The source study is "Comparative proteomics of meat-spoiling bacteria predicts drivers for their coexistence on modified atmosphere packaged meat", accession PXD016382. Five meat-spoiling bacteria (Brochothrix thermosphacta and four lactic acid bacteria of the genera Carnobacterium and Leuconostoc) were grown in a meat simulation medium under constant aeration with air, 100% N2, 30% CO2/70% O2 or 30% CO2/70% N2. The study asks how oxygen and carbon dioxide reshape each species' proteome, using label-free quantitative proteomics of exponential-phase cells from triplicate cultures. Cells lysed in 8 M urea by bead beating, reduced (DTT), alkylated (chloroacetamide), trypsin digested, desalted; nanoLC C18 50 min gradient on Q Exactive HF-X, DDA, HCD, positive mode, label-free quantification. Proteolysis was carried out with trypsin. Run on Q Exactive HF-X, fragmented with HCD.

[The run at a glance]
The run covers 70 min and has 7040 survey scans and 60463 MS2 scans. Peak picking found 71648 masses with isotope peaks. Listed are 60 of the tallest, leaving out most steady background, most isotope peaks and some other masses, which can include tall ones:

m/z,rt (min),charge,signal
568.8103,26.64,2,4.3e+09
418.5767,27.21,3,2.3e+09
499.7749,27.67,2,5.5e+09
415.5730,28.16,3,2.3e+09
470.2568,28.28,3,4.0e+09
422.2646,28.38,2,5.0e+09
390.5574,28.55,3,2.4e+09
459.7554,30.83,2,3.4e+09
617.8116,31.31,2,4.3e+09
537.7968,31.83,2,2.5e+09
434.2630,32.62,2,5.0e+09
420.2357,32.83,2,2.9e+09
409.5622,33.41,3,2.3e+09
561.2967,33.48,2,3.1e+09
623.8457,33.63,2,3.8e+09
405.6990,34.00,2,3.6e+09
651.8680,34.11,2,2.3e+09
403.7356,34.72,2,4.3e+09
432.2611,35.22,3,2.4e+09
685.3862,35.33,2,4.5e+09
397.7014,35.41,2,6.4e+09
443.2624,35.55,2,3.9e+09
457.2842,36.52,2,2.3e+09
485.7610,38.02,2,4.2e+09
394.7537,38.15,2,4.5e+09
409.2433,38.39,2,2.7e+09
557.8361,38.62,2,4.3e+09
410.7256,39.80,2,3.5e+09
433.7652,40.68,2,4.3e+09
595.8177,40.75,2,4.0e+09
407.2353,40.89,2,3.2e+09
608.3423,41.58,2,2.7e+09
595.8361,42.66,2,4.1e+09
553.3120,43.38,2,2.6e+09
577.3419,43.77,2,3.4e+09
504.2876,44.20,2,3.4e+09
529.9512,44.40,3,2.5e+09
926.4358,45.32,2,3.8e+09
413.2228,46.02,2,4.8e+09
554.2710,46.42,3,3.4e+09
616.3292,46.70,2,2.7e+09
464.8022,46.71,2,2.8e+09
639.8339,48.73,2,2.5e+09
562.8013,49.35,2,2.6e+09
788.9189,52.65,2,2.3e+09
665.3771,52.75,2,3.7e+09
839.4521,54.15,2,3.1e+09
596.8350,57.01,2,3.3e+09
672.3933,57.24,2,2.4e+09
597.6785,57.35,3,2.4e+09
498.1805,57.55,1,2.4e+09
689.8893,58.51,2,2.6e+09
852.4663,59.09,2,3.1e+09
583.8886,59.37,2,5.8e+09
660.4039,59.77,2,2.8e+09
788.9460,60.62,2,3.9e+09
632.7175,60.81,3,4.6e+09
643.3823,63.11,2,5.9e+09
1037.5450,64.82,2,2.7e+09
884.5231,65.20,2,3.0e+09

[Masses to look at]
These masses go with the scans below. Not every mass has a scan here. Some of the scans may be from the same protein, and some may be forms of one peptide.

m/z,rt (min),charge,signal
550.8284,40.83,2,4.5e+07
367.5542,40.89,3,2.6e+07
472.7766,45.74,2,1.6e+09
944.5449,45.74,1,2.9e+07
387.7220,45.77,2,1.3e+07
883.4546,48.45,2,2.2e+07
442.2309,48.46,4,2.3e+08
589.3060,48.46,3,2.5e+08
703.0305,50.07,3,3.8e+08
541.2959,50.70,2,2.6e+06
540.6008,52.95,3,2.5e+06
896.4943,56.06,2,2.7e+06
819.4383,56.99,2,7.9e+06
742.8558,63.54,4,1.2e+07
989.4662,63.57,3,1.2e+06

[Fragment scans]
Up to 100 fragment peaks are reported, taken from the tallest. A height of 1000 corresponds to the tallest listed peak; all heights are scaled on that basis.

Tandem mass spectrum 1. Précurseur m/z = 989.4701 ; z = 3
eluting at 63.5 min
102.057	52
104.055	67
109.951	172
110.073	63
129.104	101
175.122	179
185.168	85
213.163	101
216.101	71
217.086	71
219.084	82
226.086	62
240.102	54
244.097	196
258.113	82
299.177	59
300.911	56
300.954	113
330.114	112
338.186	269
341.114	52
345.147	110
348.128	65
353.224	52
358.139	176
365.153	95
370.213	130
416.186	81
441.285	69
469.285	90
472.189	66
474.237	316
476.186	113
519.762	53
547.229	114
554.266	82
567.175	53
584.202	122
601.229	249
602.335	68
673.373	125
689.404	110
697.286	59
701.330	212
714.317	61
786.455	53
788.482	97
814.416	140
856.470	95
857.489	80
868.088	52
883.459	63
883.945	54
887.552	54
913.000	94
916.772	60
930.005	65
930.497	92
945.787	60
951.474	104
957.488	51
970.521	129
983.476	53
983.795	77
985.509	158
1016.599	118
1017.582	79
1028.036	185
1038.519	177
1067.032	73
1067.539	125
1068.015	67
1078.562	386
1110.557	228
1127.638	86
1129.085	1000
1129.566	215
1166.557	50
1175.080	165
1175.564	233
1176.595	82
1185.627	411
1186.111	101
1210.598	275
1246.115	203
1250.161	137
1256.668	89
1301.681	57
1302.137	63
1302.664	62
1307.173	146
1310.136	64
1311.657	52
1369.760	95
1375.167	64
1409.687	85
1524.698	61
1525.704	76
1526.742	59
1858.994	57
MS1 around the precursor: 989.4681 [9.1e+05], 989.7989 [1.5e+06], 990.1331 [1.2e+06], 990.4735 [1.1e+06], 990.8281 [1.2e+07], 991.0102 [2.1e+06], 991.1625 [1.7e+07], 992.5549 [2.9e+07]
Rank 1: MSEQAAESYGFKIDEEISHIFSEYR 0.99
Assignments:
m/z 175.122: y1
m/z 338.186: y2
m/z 554.266: y4
m/z 701.330: y5
m/z 814.416: y6
m/z 951.474: y7
m/z 1038.519: y8
m/z 519.762: y8^2
m/z 1409.687: y11
m/z 1524.698: y12
m/z 883.459: y14^2
m/z 985.509: y16^2
m/z 1067.032: y17^2
m/z 1110.557: y18^2
m/z 1175.080: y19^2
m/z 1210.598: y20^2
m/z 1246.115: y21^2
m/z 1310.136: y22^2
m/z 945.787: y24^3
m/z 219.084: b2
m/z 348.128: b3
m/z 476.186: b4
m/z 547.229: b5
m/z 1166.557: y19-17^2
m/z 330.114: b3-18
m/z 601.229: b6-17
m/z 983.476: p-18^3
m/z 983.795: p-17^3
m/z 345.147: SEQ internal
m/z 416.186: SEQA internal
m/z 102.057: Imm-E
m/z 104.055: Imm-M
m/z 110.073: Imm-H
m/z 1067.539: y17^2 M+1
m/z 1525.704: y12 M+1

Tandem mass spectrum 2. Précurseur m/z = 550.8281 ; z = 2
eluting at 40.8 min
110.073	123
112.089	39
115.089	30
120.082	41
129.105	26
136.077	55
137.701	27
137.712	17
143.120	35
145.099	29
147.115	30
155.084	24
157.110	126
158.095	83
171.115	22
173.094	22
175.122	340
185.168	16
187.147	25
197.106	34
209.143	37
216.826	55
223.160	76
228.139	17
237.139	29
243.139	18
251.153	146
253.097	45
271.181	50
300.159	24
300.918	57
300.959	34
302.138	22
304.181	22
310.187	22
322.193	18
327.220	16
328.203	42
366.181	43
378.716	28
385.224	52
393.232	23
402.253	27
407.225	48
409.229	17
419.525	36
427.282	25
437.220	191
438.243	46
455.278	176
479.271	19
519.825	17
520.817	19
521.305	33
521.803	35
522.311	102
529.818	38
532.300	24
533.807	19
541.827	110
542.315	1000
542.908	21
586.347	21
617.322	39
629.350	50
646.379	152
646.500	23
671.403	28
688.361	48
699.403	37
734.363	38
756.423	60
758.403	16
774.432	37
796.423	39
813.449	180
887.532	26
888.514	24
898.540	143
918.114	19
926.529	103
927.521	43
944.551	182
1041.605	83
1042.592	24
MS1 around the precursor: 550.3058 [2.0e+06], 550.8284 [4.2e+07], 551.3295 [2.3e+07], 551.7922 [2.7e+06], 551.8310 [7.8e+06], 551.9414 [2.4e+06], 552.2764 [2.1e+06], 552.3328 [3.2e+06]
Rank 1: RGLQPFGGIR 0.99
Assignments:
m/z 175.122: y1
m/z 402.253: y4
m/z 646.379: y6
m/z 774.432: y7
m/z 887.532: y8
m/z 944.551: y9
m/z 327.220: b3
m/z 455.278: b4
m/z 699.403: b6
m/z 756.423: b7
m/z 378.716: b7^2
m/z 813.449: b8
m/z 407.225: b8^2
m/z 926.529: b9
m/z 157.110: y1-18
m/z 158.095: y1-17
m/z 271.181: y2-17
m/z 328.203: y3-17
m/z 385.224: y4-17
m/z 532.300: y5-17
m/z 629.350: y6-17
m/z 927.521: y9-17
m/z 197.106: b2-17
m/z 310.187: b3-17
m/z 438.243: b4-17
m/z 796.423: b8-17
m/z 427.282: a4
m/z 671.403: a6
m/z 898.540: a9
m/z 541.827: p-18^2
m/z 542.315: p-17^2
m/z 143.120: GL-28 internal
m/z 171.115: GL internal
m/z 228.139: GGI internal
m/z 112.089: Imm-R-17
m/z 120.082: Imm-F

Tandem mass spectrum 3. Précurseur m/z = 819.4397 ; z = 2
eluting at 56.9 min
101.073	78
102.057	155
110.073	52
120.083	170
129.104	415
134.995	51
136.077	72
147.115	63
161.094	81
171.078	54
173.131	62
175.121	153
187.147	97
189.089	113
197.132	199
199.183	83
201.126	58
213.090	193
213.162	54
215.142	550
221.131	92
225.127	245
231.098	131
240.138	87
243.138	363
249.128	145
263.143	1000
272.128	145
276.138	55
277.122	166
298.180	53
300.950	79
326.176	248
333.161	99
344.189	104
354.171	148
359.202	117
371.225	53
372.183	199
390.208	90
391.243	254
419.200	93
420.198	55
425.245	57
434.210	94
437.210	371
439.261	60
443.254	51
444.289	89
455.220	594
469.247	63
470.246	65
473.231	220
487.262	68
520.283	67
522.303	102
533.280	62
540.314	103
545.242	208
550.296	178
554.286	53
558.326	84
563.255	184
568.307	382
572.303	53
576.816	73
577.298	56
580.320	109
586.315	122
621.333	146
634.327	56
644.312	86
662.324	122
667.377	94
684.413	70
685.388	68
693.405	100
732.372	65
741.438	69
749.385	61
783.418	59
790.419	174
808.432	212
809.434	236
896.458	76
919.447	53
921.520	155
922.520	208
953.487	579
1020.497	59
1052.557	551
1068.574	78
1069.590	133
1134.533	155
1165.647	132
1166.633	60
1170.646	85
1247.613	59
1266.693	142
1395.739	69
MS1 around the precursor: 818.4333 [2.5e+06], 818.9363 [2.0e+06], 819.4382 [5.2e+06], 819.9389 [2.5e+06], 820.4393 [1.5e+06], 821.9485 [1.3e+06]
Rank 1: ELETIVGFQTEKPF 0.99
Assignments:
m/z 263.143: y2
m/z 391.243: y3
m/z 520.283: y4
m/z 621.333: y5
m/z 749.385: y6
m/z 896.458: y7
m/z 953.487: y8
m/z 1052.557: y9
m/z 1165.647: y10
m/z 1266.693: y11
m/z 1395.739: y12
m/z 243.138: b2
m/z 372.183: b3
m/z 473.231: b4
m/z 586.315: b5
m/z 685.388: b6
m/z 732.372: y6-17
m/z 225.127: b2-18
m/z 354.171: b3-18
m/z 455.220: b4-18
m/z 568.307: b5-18
m/z 667.377: b6-18
m/z 102.057: a1
m/z 215.142: a2
m/z 344.189: a3
m/z 558.326: a5
m/z 213.162: IV internal
m/z 276.138: FQ internal
m/z 333.161: GFQ internal
m/z 434.210: GFQT internal
m/z 443.254: ETIV internal
m/z 101.073: Imm-Q
m/z 120.083: Imm-F

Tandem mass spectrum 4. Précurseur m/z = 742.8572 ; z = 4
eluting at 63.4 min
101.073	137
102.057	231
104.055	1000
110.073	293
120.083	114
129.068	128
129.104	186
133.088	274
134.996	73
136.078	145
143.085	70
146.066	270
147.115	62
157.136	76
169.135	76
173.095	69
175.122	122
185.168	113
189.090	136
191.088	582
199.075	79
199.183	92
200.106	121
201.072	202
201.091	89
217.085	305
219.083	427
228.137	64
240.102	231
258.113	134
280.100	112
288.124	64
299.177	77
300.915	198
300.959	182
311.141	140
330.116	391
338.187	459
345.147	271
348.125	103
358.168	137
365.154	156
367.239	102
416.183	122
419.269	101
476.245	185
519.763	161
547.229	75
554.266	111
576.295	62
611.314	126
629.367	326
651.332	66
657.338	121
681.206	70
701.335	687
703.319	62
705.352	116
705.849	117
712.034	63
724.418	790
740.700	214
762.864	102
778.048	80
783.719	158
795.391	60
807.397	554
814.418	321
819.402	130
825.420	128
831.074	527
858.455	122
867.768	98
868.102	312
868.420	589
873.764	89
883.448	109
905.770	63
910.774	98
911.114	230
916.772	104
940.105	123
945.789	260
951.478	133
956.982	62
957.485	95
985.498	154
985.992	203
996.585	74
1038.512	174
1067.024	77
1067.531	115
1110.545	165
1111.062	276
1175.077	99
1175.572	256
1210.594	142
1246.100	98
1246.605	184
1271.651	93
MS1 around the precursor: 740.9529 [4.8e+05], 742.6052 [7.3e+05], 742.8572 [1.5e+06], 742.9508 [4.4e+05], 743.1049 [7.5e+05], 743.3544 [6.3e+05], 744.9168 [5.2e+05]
Rank 1: MSEQAAESYGFKIDEEISHIFSEYR selected as M+2 0.99
Assignments:
m/z 175.122: y1
m/z 338.187: y2
m/z 554.266: y4
m/z 701.335: y5
m/z 814.418: y6
m/z 951.478: y7
m/z 476.245: y7^2
m/z 1038.512: y8
m/z 519.763: y8^2
m/z 576.295: y9^2
m/z 705.352: y11^2
m/z 762.864: y12^2
m/z 819.402: y13^2
m/z 883.448: y14^2
m/z 956.982: y15^2
m/z 985.498: y16^2
m/z 657.338: y16^3
m/z 1067.024: y17^2
m/z 1110.545: y18^2
m/z 740.700: y18^3
m/z 1175.077: y19^2
m/z 783.719: y19^3
m/z 1210.594: y20^2
m/z 807.397: y20^3
m/z 1246.100: y21^2
m/z 831.074: y21^3
m/z 873.764: y22^3
m/z 916.772: y23^3
m/z 945.789: y24^3
m/z 219.083: b2
m/z 348.125: b3
m/z 547.229: b5
m/z 201.072: b2-18
m/z 330.116: b3-18
m/z 191.088: a2
m/z 143.085: AA internal
m/z 173.095: AE-28 internal
m/z 189.090: SE-28 internal
m/z 199.075: SE-18 internal
m/z 200.106: QA internal
m/z 201.091: AE internal
m/z 217.085: SE internal
m/z 240.102: EQ-18 internal
m/z 258.113: EQ internal
m/z 288.124: AES internal
m/z 345.147: SEQ internal
m/z 358.168: IDE internal
m/z 416.183: SEQA internal
m/z 101.073: Imm-Q
m/z 102.057: Imm-E
m/z 104.055: Imm-M
m/z 110.073: Imm-H
m/z 120.083: Imm-F
m/z 136.078: Imm-Y
m/z 705.849: y11^2 M+1
m/z 957.485: y15^2 M+1
m/z 985.992: y16^2 M+1
m/z 1067.531: y17^2 M+1
m/z 1175.572: y19^2 M+1
m/z 1246.605: y21^2 M+1

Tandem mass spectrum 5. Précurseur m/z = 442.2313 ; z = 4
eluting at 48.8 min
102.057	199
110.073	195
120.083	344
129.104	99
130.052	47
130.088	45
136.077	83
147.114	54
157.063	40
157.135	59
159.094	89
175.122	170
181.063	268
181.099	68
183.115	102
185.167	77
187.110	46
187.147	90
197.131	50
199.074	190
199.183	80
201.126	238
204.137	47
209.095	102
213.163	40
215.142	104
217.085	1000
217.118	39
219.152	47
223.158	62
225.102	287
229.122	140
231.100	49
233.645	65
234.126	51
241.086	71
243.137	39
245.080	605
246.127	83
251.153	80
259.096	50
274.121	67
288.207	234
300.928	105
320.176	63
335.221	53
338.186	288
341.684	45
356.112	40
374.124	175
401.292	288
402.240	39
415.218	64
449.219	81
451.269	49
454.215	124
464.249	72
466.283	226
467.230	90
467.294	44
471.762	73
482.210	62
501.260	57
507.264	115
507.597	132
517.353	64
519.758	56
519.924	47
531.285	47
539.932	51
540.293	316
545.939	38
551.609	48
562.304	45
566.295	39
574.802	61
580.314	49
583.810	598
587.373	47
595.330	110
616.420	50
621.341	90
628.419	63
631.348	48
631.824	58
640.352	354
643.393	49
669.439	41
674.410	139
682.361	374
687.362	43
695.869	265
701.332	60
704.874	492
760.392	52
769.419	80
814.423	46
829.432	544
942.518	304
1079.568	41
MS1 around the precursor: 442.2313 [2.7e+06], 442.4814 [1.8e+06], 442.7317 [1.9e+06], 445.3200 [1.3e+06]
Rank 1: IDEEISHIFSEYRK 0.99
Assignments:
m/z 147.114: y1
m/z 466.283: y3
m/z 233.645: y3^2
m/z 595.330: y4
m/z 682.361: y5
m/z 341.684: y5^2
m/z 829.432: y6
m/z 415.218: y6^2
m/z 942.518: y7
m/z 471.762: y7^2
m/z 1079.568: y8
m/z 540.293: y8^2
m/z 583.810: y9^2
m/z 640.352: y10^2
m/z 704.874: y11^2
m/z 551.609: y13^3
m/z 229.122: b2
m/z 129.104: y1-18
m/z 130.088: y1-17
m/z 531.285: y8-18^2
m/z 574.802: y9-18^2
m/z 631.348: y10-18^2
m/z 695.869: y11-18^2
m/z 760.392: y12-18^2
m/z 201.126: a2
m/z 199.074: SE-18 internal
m/z 215.142: EI-28 internal
m/z 217.085: SE internal
m/z 223.158: HI-28 internal
m/z 225.102: SH internal
m/z 231.100: EE-28 internal
m/z 241.086: EE-18 internal
m/z 243.137: EI internal
m/z 245.080: DE internal
m/z 251.153: HI internal
m/z 259.096: EE internal
m/z 320.176: YR internal
m/z 338.186: ISH internal
m/z 356.112: DEE-18 internal
m/z 374.124: DEE internal
m/z 449.219: EYR internal
m/z 451.269: ISHI internal
m/z 467.230: EISH internal
m/z 102.057: Imm-E
m/z 110.073: Imm-H
m/z 120.083: Imm-F
m/z 136.077: Imm-Y

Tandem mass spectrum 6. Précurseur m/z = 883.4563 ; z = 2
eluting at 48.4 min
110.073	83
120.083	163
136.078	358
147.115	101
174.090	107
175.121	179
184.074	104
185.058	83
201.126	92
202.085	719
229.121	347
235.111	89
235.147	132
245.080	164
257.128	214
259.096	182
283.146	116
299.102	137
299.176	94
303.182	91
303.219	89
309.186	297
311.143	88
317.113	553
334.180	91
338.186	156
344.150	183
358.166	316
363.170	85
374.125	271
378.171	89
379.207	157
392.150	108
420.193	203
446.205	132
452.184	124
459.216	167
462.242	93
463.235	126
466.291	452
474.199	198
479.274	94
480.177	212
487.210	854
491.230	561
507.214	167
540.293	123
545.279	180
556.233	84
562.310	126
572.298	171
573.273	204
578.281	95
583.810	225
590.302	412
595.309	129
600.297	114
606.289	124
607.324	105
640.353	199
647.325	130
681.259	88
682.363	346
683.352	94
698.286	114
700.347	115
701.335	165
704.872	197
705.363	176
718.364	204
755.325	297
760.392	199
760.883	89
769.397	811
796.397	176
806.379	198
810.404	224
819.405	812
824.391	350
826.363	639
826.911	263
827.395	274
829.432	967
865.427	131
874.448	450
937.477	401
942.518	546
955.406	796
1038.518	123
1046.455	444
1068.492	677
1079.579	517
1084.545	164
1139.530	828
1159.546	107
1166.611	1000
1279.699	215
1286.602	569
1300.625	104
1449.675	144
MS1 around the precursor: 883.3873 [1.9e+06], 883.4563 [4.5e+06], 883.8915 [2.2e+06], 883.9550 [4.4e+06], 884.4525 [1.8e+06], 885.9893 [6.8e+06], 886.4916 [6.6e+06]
The same neutral mass as scan 5, in a different charge state and at about the same time. The peaks in common include that scan's y5, y6, y7, y8, y8^2, y9^2, y10^2 and y11^2.
Rank 1: IDEEISHIFSEYRK 0.99
Assignments:
m/z 147.115: y1
m/z 303.219: y2
m/z 682.363: y5
m/z 829.432: y6
m/z 942.518: y7
m/z 1079.579: y8
m/z 540.293: y8^2
m/z 1166.611: y9
m/z 583.810: y9^2
m/z 1279.699: y10
m/z 640.353: y10^2
m/z 704.872: y11^2
m/z 769.397: y12^2
m/z 826.911: y13^2
m/z 229.121: b2
m/z 358.166: b3
m/z 487.210: b4
m/z 600.297: b5
m/z 824.391: b7
m/z 937.477: b8
m/z 1084.545: b9
m/z 1300.625: b11
m/z 810.404: b13^2
m/z 760.392: y12-18^2
m/z 760.883: y12-17^2
m/z 806.379: b7-18
m/z 201.126: a2
m/z 459.216: a4
m/z 572.298: a5
m/z 796.397: a7
m/z 874.448: p-18^2
m/z 235.111: FS internal
m/z 245.080: DE internal
m/z 259.096: EE internal
m/z 338.186: ISH internal
m/z 374.125: DEE internal
m/z 110.073: Imm-H
m/z 120.083: Imm-F
m/z 136.078: Imm-Y

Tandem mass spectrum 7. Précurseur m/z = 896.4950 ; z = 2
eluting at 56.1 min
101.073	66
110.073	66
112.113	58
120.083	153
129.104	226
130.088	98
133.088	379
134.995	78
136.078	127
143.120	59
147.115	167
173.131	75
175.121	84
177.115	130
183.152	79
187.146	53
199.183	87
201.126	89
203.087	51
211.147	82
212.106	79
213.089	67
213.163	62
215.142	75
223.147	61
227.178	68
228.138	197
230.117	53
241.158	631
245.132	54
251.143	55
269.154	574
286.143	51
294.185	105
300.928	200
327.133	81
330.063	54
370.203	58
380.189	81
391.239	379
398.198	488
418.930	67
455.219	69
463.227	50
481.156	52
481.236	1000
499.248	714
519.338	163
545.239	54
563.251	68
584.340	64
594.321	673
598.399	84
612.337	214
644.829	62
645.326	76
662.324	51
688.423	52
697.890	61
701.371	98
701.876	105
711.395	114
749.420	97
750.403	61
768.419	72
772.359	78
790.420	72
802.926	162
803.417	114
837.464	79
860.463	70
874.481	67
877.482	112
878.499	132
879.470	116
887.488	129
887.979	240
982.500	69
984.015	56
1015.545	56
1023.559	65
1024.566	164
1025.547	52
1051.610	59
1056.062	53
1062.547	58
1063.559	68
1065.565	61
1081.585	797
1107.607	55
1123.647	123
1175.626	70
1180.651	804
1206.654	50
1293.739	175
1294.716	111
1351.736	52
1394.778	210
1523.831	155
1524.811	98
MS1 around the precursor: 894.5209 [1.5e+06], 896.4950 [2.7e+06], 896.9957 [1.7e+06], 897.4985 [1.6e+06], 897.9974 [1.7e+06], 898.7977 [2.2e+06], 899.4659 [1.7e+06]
Rank 1: (+26)-ELETIVGFQTEKPFK 0.85
Assignments:
m/z 147.115: y1
m/z 294.185: y2
m/z 391.239: y3
m/z 519.338: y4
m/z 749.420: y6
m/z 877.482: y7
m/z 1024.566: y8
m/z 1081.585: y9
m/z 1180.651: y10
m/z 1293.739: y11
m/z 1394.778: y12
m/z 697.890: y12^2
m/z 1523.831: y13
m/z 269.154: b2
m/z 398.198: b3
m/z 499.248: b4
m/z 612.337: b5
m/z 711.395: b6
m/z 768.419: b7
m/z 701.371: b12^2
m/z 129.104: y1-18
m/z 130.088: y1-17
m/z 860.463: y7-17
m/z 1063.559: y9-18
m/z 251.143: b2-18
m/z 380.189: b3-18
m/z 481.236: b4-18
m/z 594.321: b5-18
m/z 750.403: b7-18
m/z 1025.547: b9-18
m/z 241.158: a2
m/z 370.203: a3
m/z 584.340: a5
m/z 887.488: p-18^2
m/z 887.979: p-17^2
m/z 187.146: TI-28 internal
m/z 212.106: QT-18 internal
m/z 213.163: IV internal
m/z 215.142: TI internal
m/z 230.117: QT internal
m/z 245.132: PF internal
m/z 101.073: Imm-Q
m/z 120.083: Imm-F
m/z 701.876: b12^2 M+1

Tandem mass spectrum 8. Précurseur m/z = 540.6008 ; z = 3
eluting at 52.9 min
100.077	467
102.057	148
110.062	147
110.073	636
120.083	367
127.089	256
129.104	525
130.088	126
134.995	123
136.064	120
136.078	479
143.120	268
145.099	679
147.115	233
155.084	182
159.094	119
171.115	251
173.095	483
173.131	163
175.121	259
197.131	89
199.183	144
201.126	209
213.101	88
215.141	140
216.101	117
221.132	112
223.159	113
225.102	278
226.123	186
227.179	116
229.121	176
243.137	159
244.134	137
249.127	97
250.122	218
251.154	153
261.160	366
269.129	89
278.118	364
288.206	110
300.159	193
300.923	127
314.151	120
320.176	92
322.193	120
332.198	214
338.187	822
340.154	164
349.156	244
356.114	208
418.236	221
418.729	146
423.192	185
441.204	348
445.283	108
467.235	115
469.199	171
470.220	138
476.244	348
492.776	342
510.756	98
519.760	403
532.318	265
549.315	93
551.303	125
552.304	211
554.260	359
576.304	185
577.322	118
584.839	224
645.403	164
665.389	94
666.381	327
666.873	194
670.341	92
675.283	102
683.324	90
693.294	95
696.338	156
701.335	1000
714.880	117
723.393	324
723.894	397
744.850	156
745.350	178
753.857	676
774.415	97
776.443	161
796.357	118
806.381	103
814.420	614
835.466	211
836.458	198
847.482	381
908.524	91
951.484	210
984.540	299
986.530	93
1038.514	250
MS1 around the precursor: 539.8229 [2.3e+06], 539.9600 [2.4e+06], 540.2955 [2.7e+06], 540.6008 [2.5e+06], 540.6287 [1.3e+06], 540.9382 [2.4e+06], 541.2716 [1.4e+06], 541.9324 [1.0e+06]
Relative to scan 6, the neutral mass is about 146.12 Da lighter. Recurring here: scan 6's b2. Shifted by that mass, divided by the ion's charge: scan 6's y12^2 to 696.338 (y11^2 here), y13^2 to 753.857 (y12^2 here).
Rank 1: IDE(-h2o)EISHIFSEYR 0.70; IDEE(-h2o)ISHIFSEYR 0.20
Assignments, assuming the first:
m/z 175.121: y1
m/z 338.187: y2
m/z 554.260: y4
m/z 701.335: y5
m/z 814.420: y6
m/z 951.484: y7
m/z 476.244: y7^2
m/z 1038.514: y8
m/z 519.760: y8^2
m/z 576.304: y9^2
m/z 696.338: y11^2
m/z 753.857: y12^2
m/z 229.121: b2
m/z 340.154: b3
m/z 469.199: b4
m/z 806.381: b7
m/z 320.176: y2-18
m/z 683.324: y5-18
m/z 467.235: y7-18^2
m/z 510.756: y8-18^2
m/z 744.850: y12-18^2
m/z 745.350: y12-17^2
m/z 201.126: a2
m/z 441.204: a4
m/z 356.114: DE(-h2o)E internal
m/z 102.057: Imm-E
m/z 110.073: Imm-H
m/z 120.083: Imm-F
m/z 136.078: Imm-Y

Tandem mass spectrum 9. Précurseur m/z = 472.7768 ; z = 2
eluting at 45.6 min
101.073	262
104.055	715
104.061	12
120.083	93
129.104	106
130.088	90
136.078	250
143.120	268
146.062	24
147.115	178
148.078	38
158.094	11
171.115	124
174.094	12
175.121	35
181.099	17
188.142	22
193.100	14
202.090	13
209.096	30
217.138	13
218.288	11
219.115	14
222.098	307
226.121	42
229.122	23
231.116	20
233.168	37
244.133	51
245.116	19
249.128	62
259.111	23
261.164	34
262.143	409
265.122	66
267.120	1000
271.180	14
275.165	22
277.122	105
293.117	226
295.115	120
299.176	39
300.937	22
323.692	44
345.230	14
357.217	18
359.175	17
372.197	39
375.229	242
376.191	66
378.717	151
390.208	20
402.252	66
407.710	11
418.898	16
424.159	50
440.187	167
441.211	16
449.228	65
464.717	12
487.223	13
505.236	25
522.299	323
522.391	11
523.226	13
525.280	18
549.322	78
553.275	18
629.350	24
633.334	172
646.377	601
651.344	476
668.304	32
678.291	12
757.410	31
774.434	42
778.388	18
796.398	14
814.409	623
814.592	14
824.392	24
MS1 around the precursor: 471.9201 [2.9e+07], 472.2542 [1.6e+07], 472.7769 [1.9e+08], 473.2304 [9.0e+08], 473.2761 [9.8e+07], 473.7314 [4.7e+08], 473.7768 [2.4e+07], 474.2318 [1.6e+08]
Against scan 2, the neutral mass is about 156.10 Da lighter. Shared peaks include scan 2's y1, y4, y6 and y7. Moved by the same mass: scan 2's b3 to 171.115 (b2 here), b4 to 299.176 (b3 here).
Rank 1: GLQPFGGIR 0.99
Assignments:
m/z 175.121: y1
m/z 345.230: y3
m/z 402.252: y4
m/z 549.322: y5
m/z 275.165: y5^2
m/z 646.377: y6
m/z 323.692: y6^2
m/z 774.434: y7
m/z 171.115: b2
m/z 299.176: b3
m/z 158.094: y1-17
m/z 629.350: y6-17
m/z 757.410: y7-17
m/z 143.120: a2
m/z 271.180: a3
m/z 101.073: Imm-Q
m/z 120.083: Imm-F
Likely interfering peptide: MYEFLDK, charge 2, m/z 473.23; its peaks: y1 147.115, y2 262.143, b2 295.115, y3 375.229, b3 424.159, y4 522.299, y5 651.344, y6 814.409

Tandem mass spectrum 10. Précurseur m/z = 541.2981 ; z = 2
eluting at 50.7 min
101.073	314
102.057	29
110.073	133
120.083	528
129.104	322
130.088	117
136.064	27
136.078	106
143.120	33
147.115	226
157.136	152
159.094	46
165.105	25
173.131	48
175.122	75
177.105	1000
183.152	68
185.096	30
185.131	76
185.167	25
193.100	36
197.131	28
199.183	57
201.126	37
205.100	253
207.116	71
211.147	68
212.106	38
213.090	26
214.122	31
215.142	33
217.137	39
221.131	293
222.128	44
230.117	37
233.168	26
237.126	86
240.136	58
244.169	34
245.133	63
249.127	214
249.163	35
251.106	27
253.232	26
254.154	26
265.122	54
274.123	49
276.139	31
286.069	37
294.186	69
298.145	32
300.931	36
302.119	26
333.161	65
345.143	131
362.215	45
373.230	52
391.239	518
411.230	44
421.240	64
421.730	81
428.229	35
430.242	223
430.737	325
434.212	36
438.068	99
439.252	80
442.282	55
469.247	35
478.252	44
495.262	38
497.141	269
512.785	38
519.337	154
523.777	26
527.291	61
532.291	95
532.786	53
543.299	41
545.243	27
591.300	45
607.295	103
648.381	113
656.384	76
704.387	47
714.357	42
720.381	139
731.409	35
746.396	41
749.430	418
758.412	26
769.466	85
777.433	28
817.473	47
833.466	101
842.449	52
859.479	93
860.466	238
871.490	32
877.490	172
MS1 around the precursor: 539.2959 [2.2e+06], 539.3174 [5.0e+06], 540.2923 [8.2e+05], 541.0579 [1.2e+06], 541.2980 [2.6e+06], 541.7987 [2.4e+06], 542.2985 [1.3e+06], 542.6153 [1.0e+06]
Relative to scan 7, this peptide measures about 710.39 Da lighter. Shared peaks include that scan's y1, y2, y3, y4, y6 and y7.
Rank 1: GFQTEKPFK 0.99
Assignments:
m/z 147.115: y1
m/z 294.186: y2
m/z 391.239: y3
m/z 519.337: y4
m/z 648.381: y5
m/z 749.430: y6
m/z 877.490: y7
m/z 439.252: y7^2
m/z 512.785: y8^2
m/z 205.100: b2
m/z 333.161: b3
m/z 434.212: b4
m/z 129.104: y1-18
m/z 130.088: y1-17
m/z 373.230: y3-18
m/z 859.479: y7-18
m/z 860.466: y7-17
m/z 430.242: y7-18^2
m/z 430.737: y7-17^2
m/z 545.243: b5-18
m/z 177.105: a2
m/z 532.291: p-18^2
m/z 532.786: p-17^2
m/z 212.106: QT-18 internal
m/z 217.137: PF-28 internal
m/z 230.117: QT internal
m/z 245.133: PF internal
m/z 276.139: FQ internal
m/z 101.073: Imm-Q
m/z 102.057: Imm-E
m/z 120.083: Imm-F

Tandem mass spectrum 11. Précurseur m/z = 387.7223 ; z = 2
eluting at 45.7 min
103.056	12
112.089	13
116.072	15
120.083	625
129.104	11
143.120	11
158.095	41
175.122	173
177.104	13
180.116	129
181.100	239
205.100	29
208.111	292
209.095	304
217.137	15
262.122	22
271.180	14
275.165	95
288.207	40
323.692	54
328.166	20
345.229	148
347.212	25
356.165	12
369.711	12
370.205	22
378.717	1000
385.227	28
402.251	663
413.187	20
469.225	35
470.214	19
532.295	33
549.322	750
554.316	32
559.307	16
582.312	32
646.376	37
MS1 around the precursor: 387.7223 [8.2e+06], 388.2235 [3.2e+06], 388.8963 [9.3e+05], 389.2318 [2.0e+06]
Against scan 9, the neutral mass is about 170.11 Da lighter. The two peak together, so the shorter may have broken off the longer in the ion source. Recurring here: that scan's y1, y3, y4, y5, y5^2, y6 and y6^2.
Rank 1: QPFGGIR 0.99
Assignments:
m/z 175.122: y1
m/z 288.207: y2
m/z 345.229: y3
m/z 402.251: y4
m/z 549.322: y5
m/z 275.165: y5^2
m/z 646.376: y6
m/z 323.692: y6^2
m/z 158.095: y1-17
m/z 271.180: y2-17
m/z 385.227: y4-17
m/z 532.295: y5-17
m/z 208.111: b2-18
m/z 209.095: b2-17
m/z 356.165: b3-17
m/z 413.187: b4-17
m/z 469.225: b5-18
m/z 470.214: b5-17
m/z 582.312: b6-18
m/z 378.717: p-18^2
m/z 177.104: FG-28 internal
m/z 205.100: FG internal
m/z 262.122: FGG internal
m/z 112.089: Imm-R-17
m/z 120.083: Imm-F

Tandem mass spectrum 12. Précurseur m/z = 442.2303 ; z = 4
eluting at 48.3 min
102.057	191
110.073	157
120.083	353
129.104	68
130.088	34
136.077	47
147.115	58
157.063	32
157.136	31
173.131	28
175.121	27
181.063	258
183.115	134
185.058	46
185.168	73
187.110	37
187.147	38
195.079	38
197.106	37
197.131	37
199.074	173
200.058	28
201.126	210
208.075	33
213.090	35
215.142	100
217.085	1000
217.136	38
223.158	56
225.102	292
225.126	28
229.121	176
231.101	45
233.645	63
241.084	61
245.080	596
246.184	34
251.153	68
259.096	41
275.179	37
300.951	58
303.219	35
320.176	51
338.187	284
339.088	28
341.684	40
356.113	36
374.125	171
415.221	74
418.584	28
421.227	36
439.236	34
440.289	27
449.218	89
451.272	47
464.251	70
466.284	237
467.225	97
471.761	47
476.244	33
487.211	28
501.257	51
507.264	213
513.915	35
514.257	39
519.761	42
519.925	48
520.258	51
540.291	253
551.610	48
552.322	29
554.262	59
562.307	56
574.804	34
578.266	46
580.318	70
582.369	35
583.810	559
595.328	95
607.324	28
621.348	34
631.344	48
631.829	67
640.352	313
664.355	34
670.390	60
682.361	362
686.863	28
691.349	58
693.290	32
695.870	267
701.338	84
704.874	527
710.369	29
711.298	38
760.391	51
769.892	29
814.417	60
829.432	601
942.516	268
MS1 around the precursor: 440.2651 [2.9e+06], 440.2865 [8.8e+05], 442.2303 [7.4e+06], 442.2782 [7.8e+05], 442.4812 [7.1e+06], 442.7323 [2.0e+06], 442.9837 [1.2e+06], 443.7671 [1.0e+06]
The same precursor as scan 5 and at about the same time. The peaks in common include that scan's y6^2, y7, y7^2, y8^2, y9^2, y10^2, y11^2 and y13^3.
Rank 1: IDEEISHIFSEYRK 0.99
Assignments:
m/z 147.115: y1
m/z 303.219: y2
m/z 466.284: y3
m/z 233.645: y3^2
m/z 595.328: y4
m/z 682.361: y5
m/z 341.684: y5^2
m/z 829.432: y6
m/z 415.221: y6^2
m/z 942.516: y7
m/z 471.761: y7^2
m/z 540.291: y8^2
m/z 583.810: y9^2
m/z 640.352: y10^2
m/z 704.874: y11^2
m/z 551.610: y13^3
m/z 229.121: b2
m/z 487.211: b4
m/z 129.104: y1-18
m/z 130.088: y1-17
m/z 664.355: y5-18
m/z 574.804: y9-18^2
m/z 631.344: y10-18^2
m/z 695.870: y11-18^2
m/z 760.391: y12-18^2
m/z 201.126: a2
m/z 197.106: SH-28 internal
m/z 199.074: SE-18 internal
m/z 217.085: SE internal
m/z 223.158: HI-28 internal
m/z 225.102: SH internal
m/z 231.101: EE-28 internal
m/z 241.084: EE-18 internal
m/z 245.080: DE internal
m/z 251.153: HI internal
m/z 259.096: EE internal
m/z 320.176: YR internal
m/z 338.187: ISH internal
m/z 356.113: DEE-18 internal
m/z 374.125: DEE internal
m/z 449.218: EYR internal
m/z 451.272: ISHI internal
m/z 102.057: Imm-E
m/z 110.073: Imm-H
m/z 120.083: Imm-F
m/z 136.077: Imm-Y

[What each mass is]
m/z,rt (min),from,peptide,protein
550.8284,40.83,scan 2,RGLQPFGGIR,pflB
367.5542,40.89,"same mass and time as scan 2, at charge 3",RGLQPFGGIR,pflB
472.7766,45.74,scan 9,GLQPFGGIR,pflB
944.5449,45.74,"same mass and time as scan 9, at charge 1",GLQPFGGIR,pflB
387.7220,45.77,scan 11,QPFGGIR,pflB
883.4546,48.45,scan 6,IDEEISHIFSEYRK,pflB
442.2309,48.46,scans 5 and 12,IDEEISHIFSEYRK,pflB
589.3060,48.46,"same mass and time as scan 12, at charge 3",IDEEISHIFSEYRK,pflB
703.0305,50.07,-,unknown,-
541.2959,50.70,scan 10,GFQTEKPFK,pflB
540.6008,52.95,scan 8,IDE(-h2o)EISHIFSEYR (site uncertain),pflB
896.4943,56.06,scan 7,(+26)-ELETIVGFQTEKPFK,pflB
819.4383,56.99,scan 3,ELETIVGFQTEKPF,pflB
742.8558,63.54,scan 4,MSEQAAESYGFKIDEEISHIFSEYR selected as M+2,pflB
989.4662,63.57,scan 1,MSEQAAESYGFKIDEEISHIFSEYR,pflB

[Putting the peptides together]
- Scans 1, 2, 3, 4, 5, 6, 7, 8, 9, 10, 11 and 12: 9 peptides of Formate acetyltransferase (pflB, A0A2X0QM41). These scans cover residues 98-148 of its 755 residues.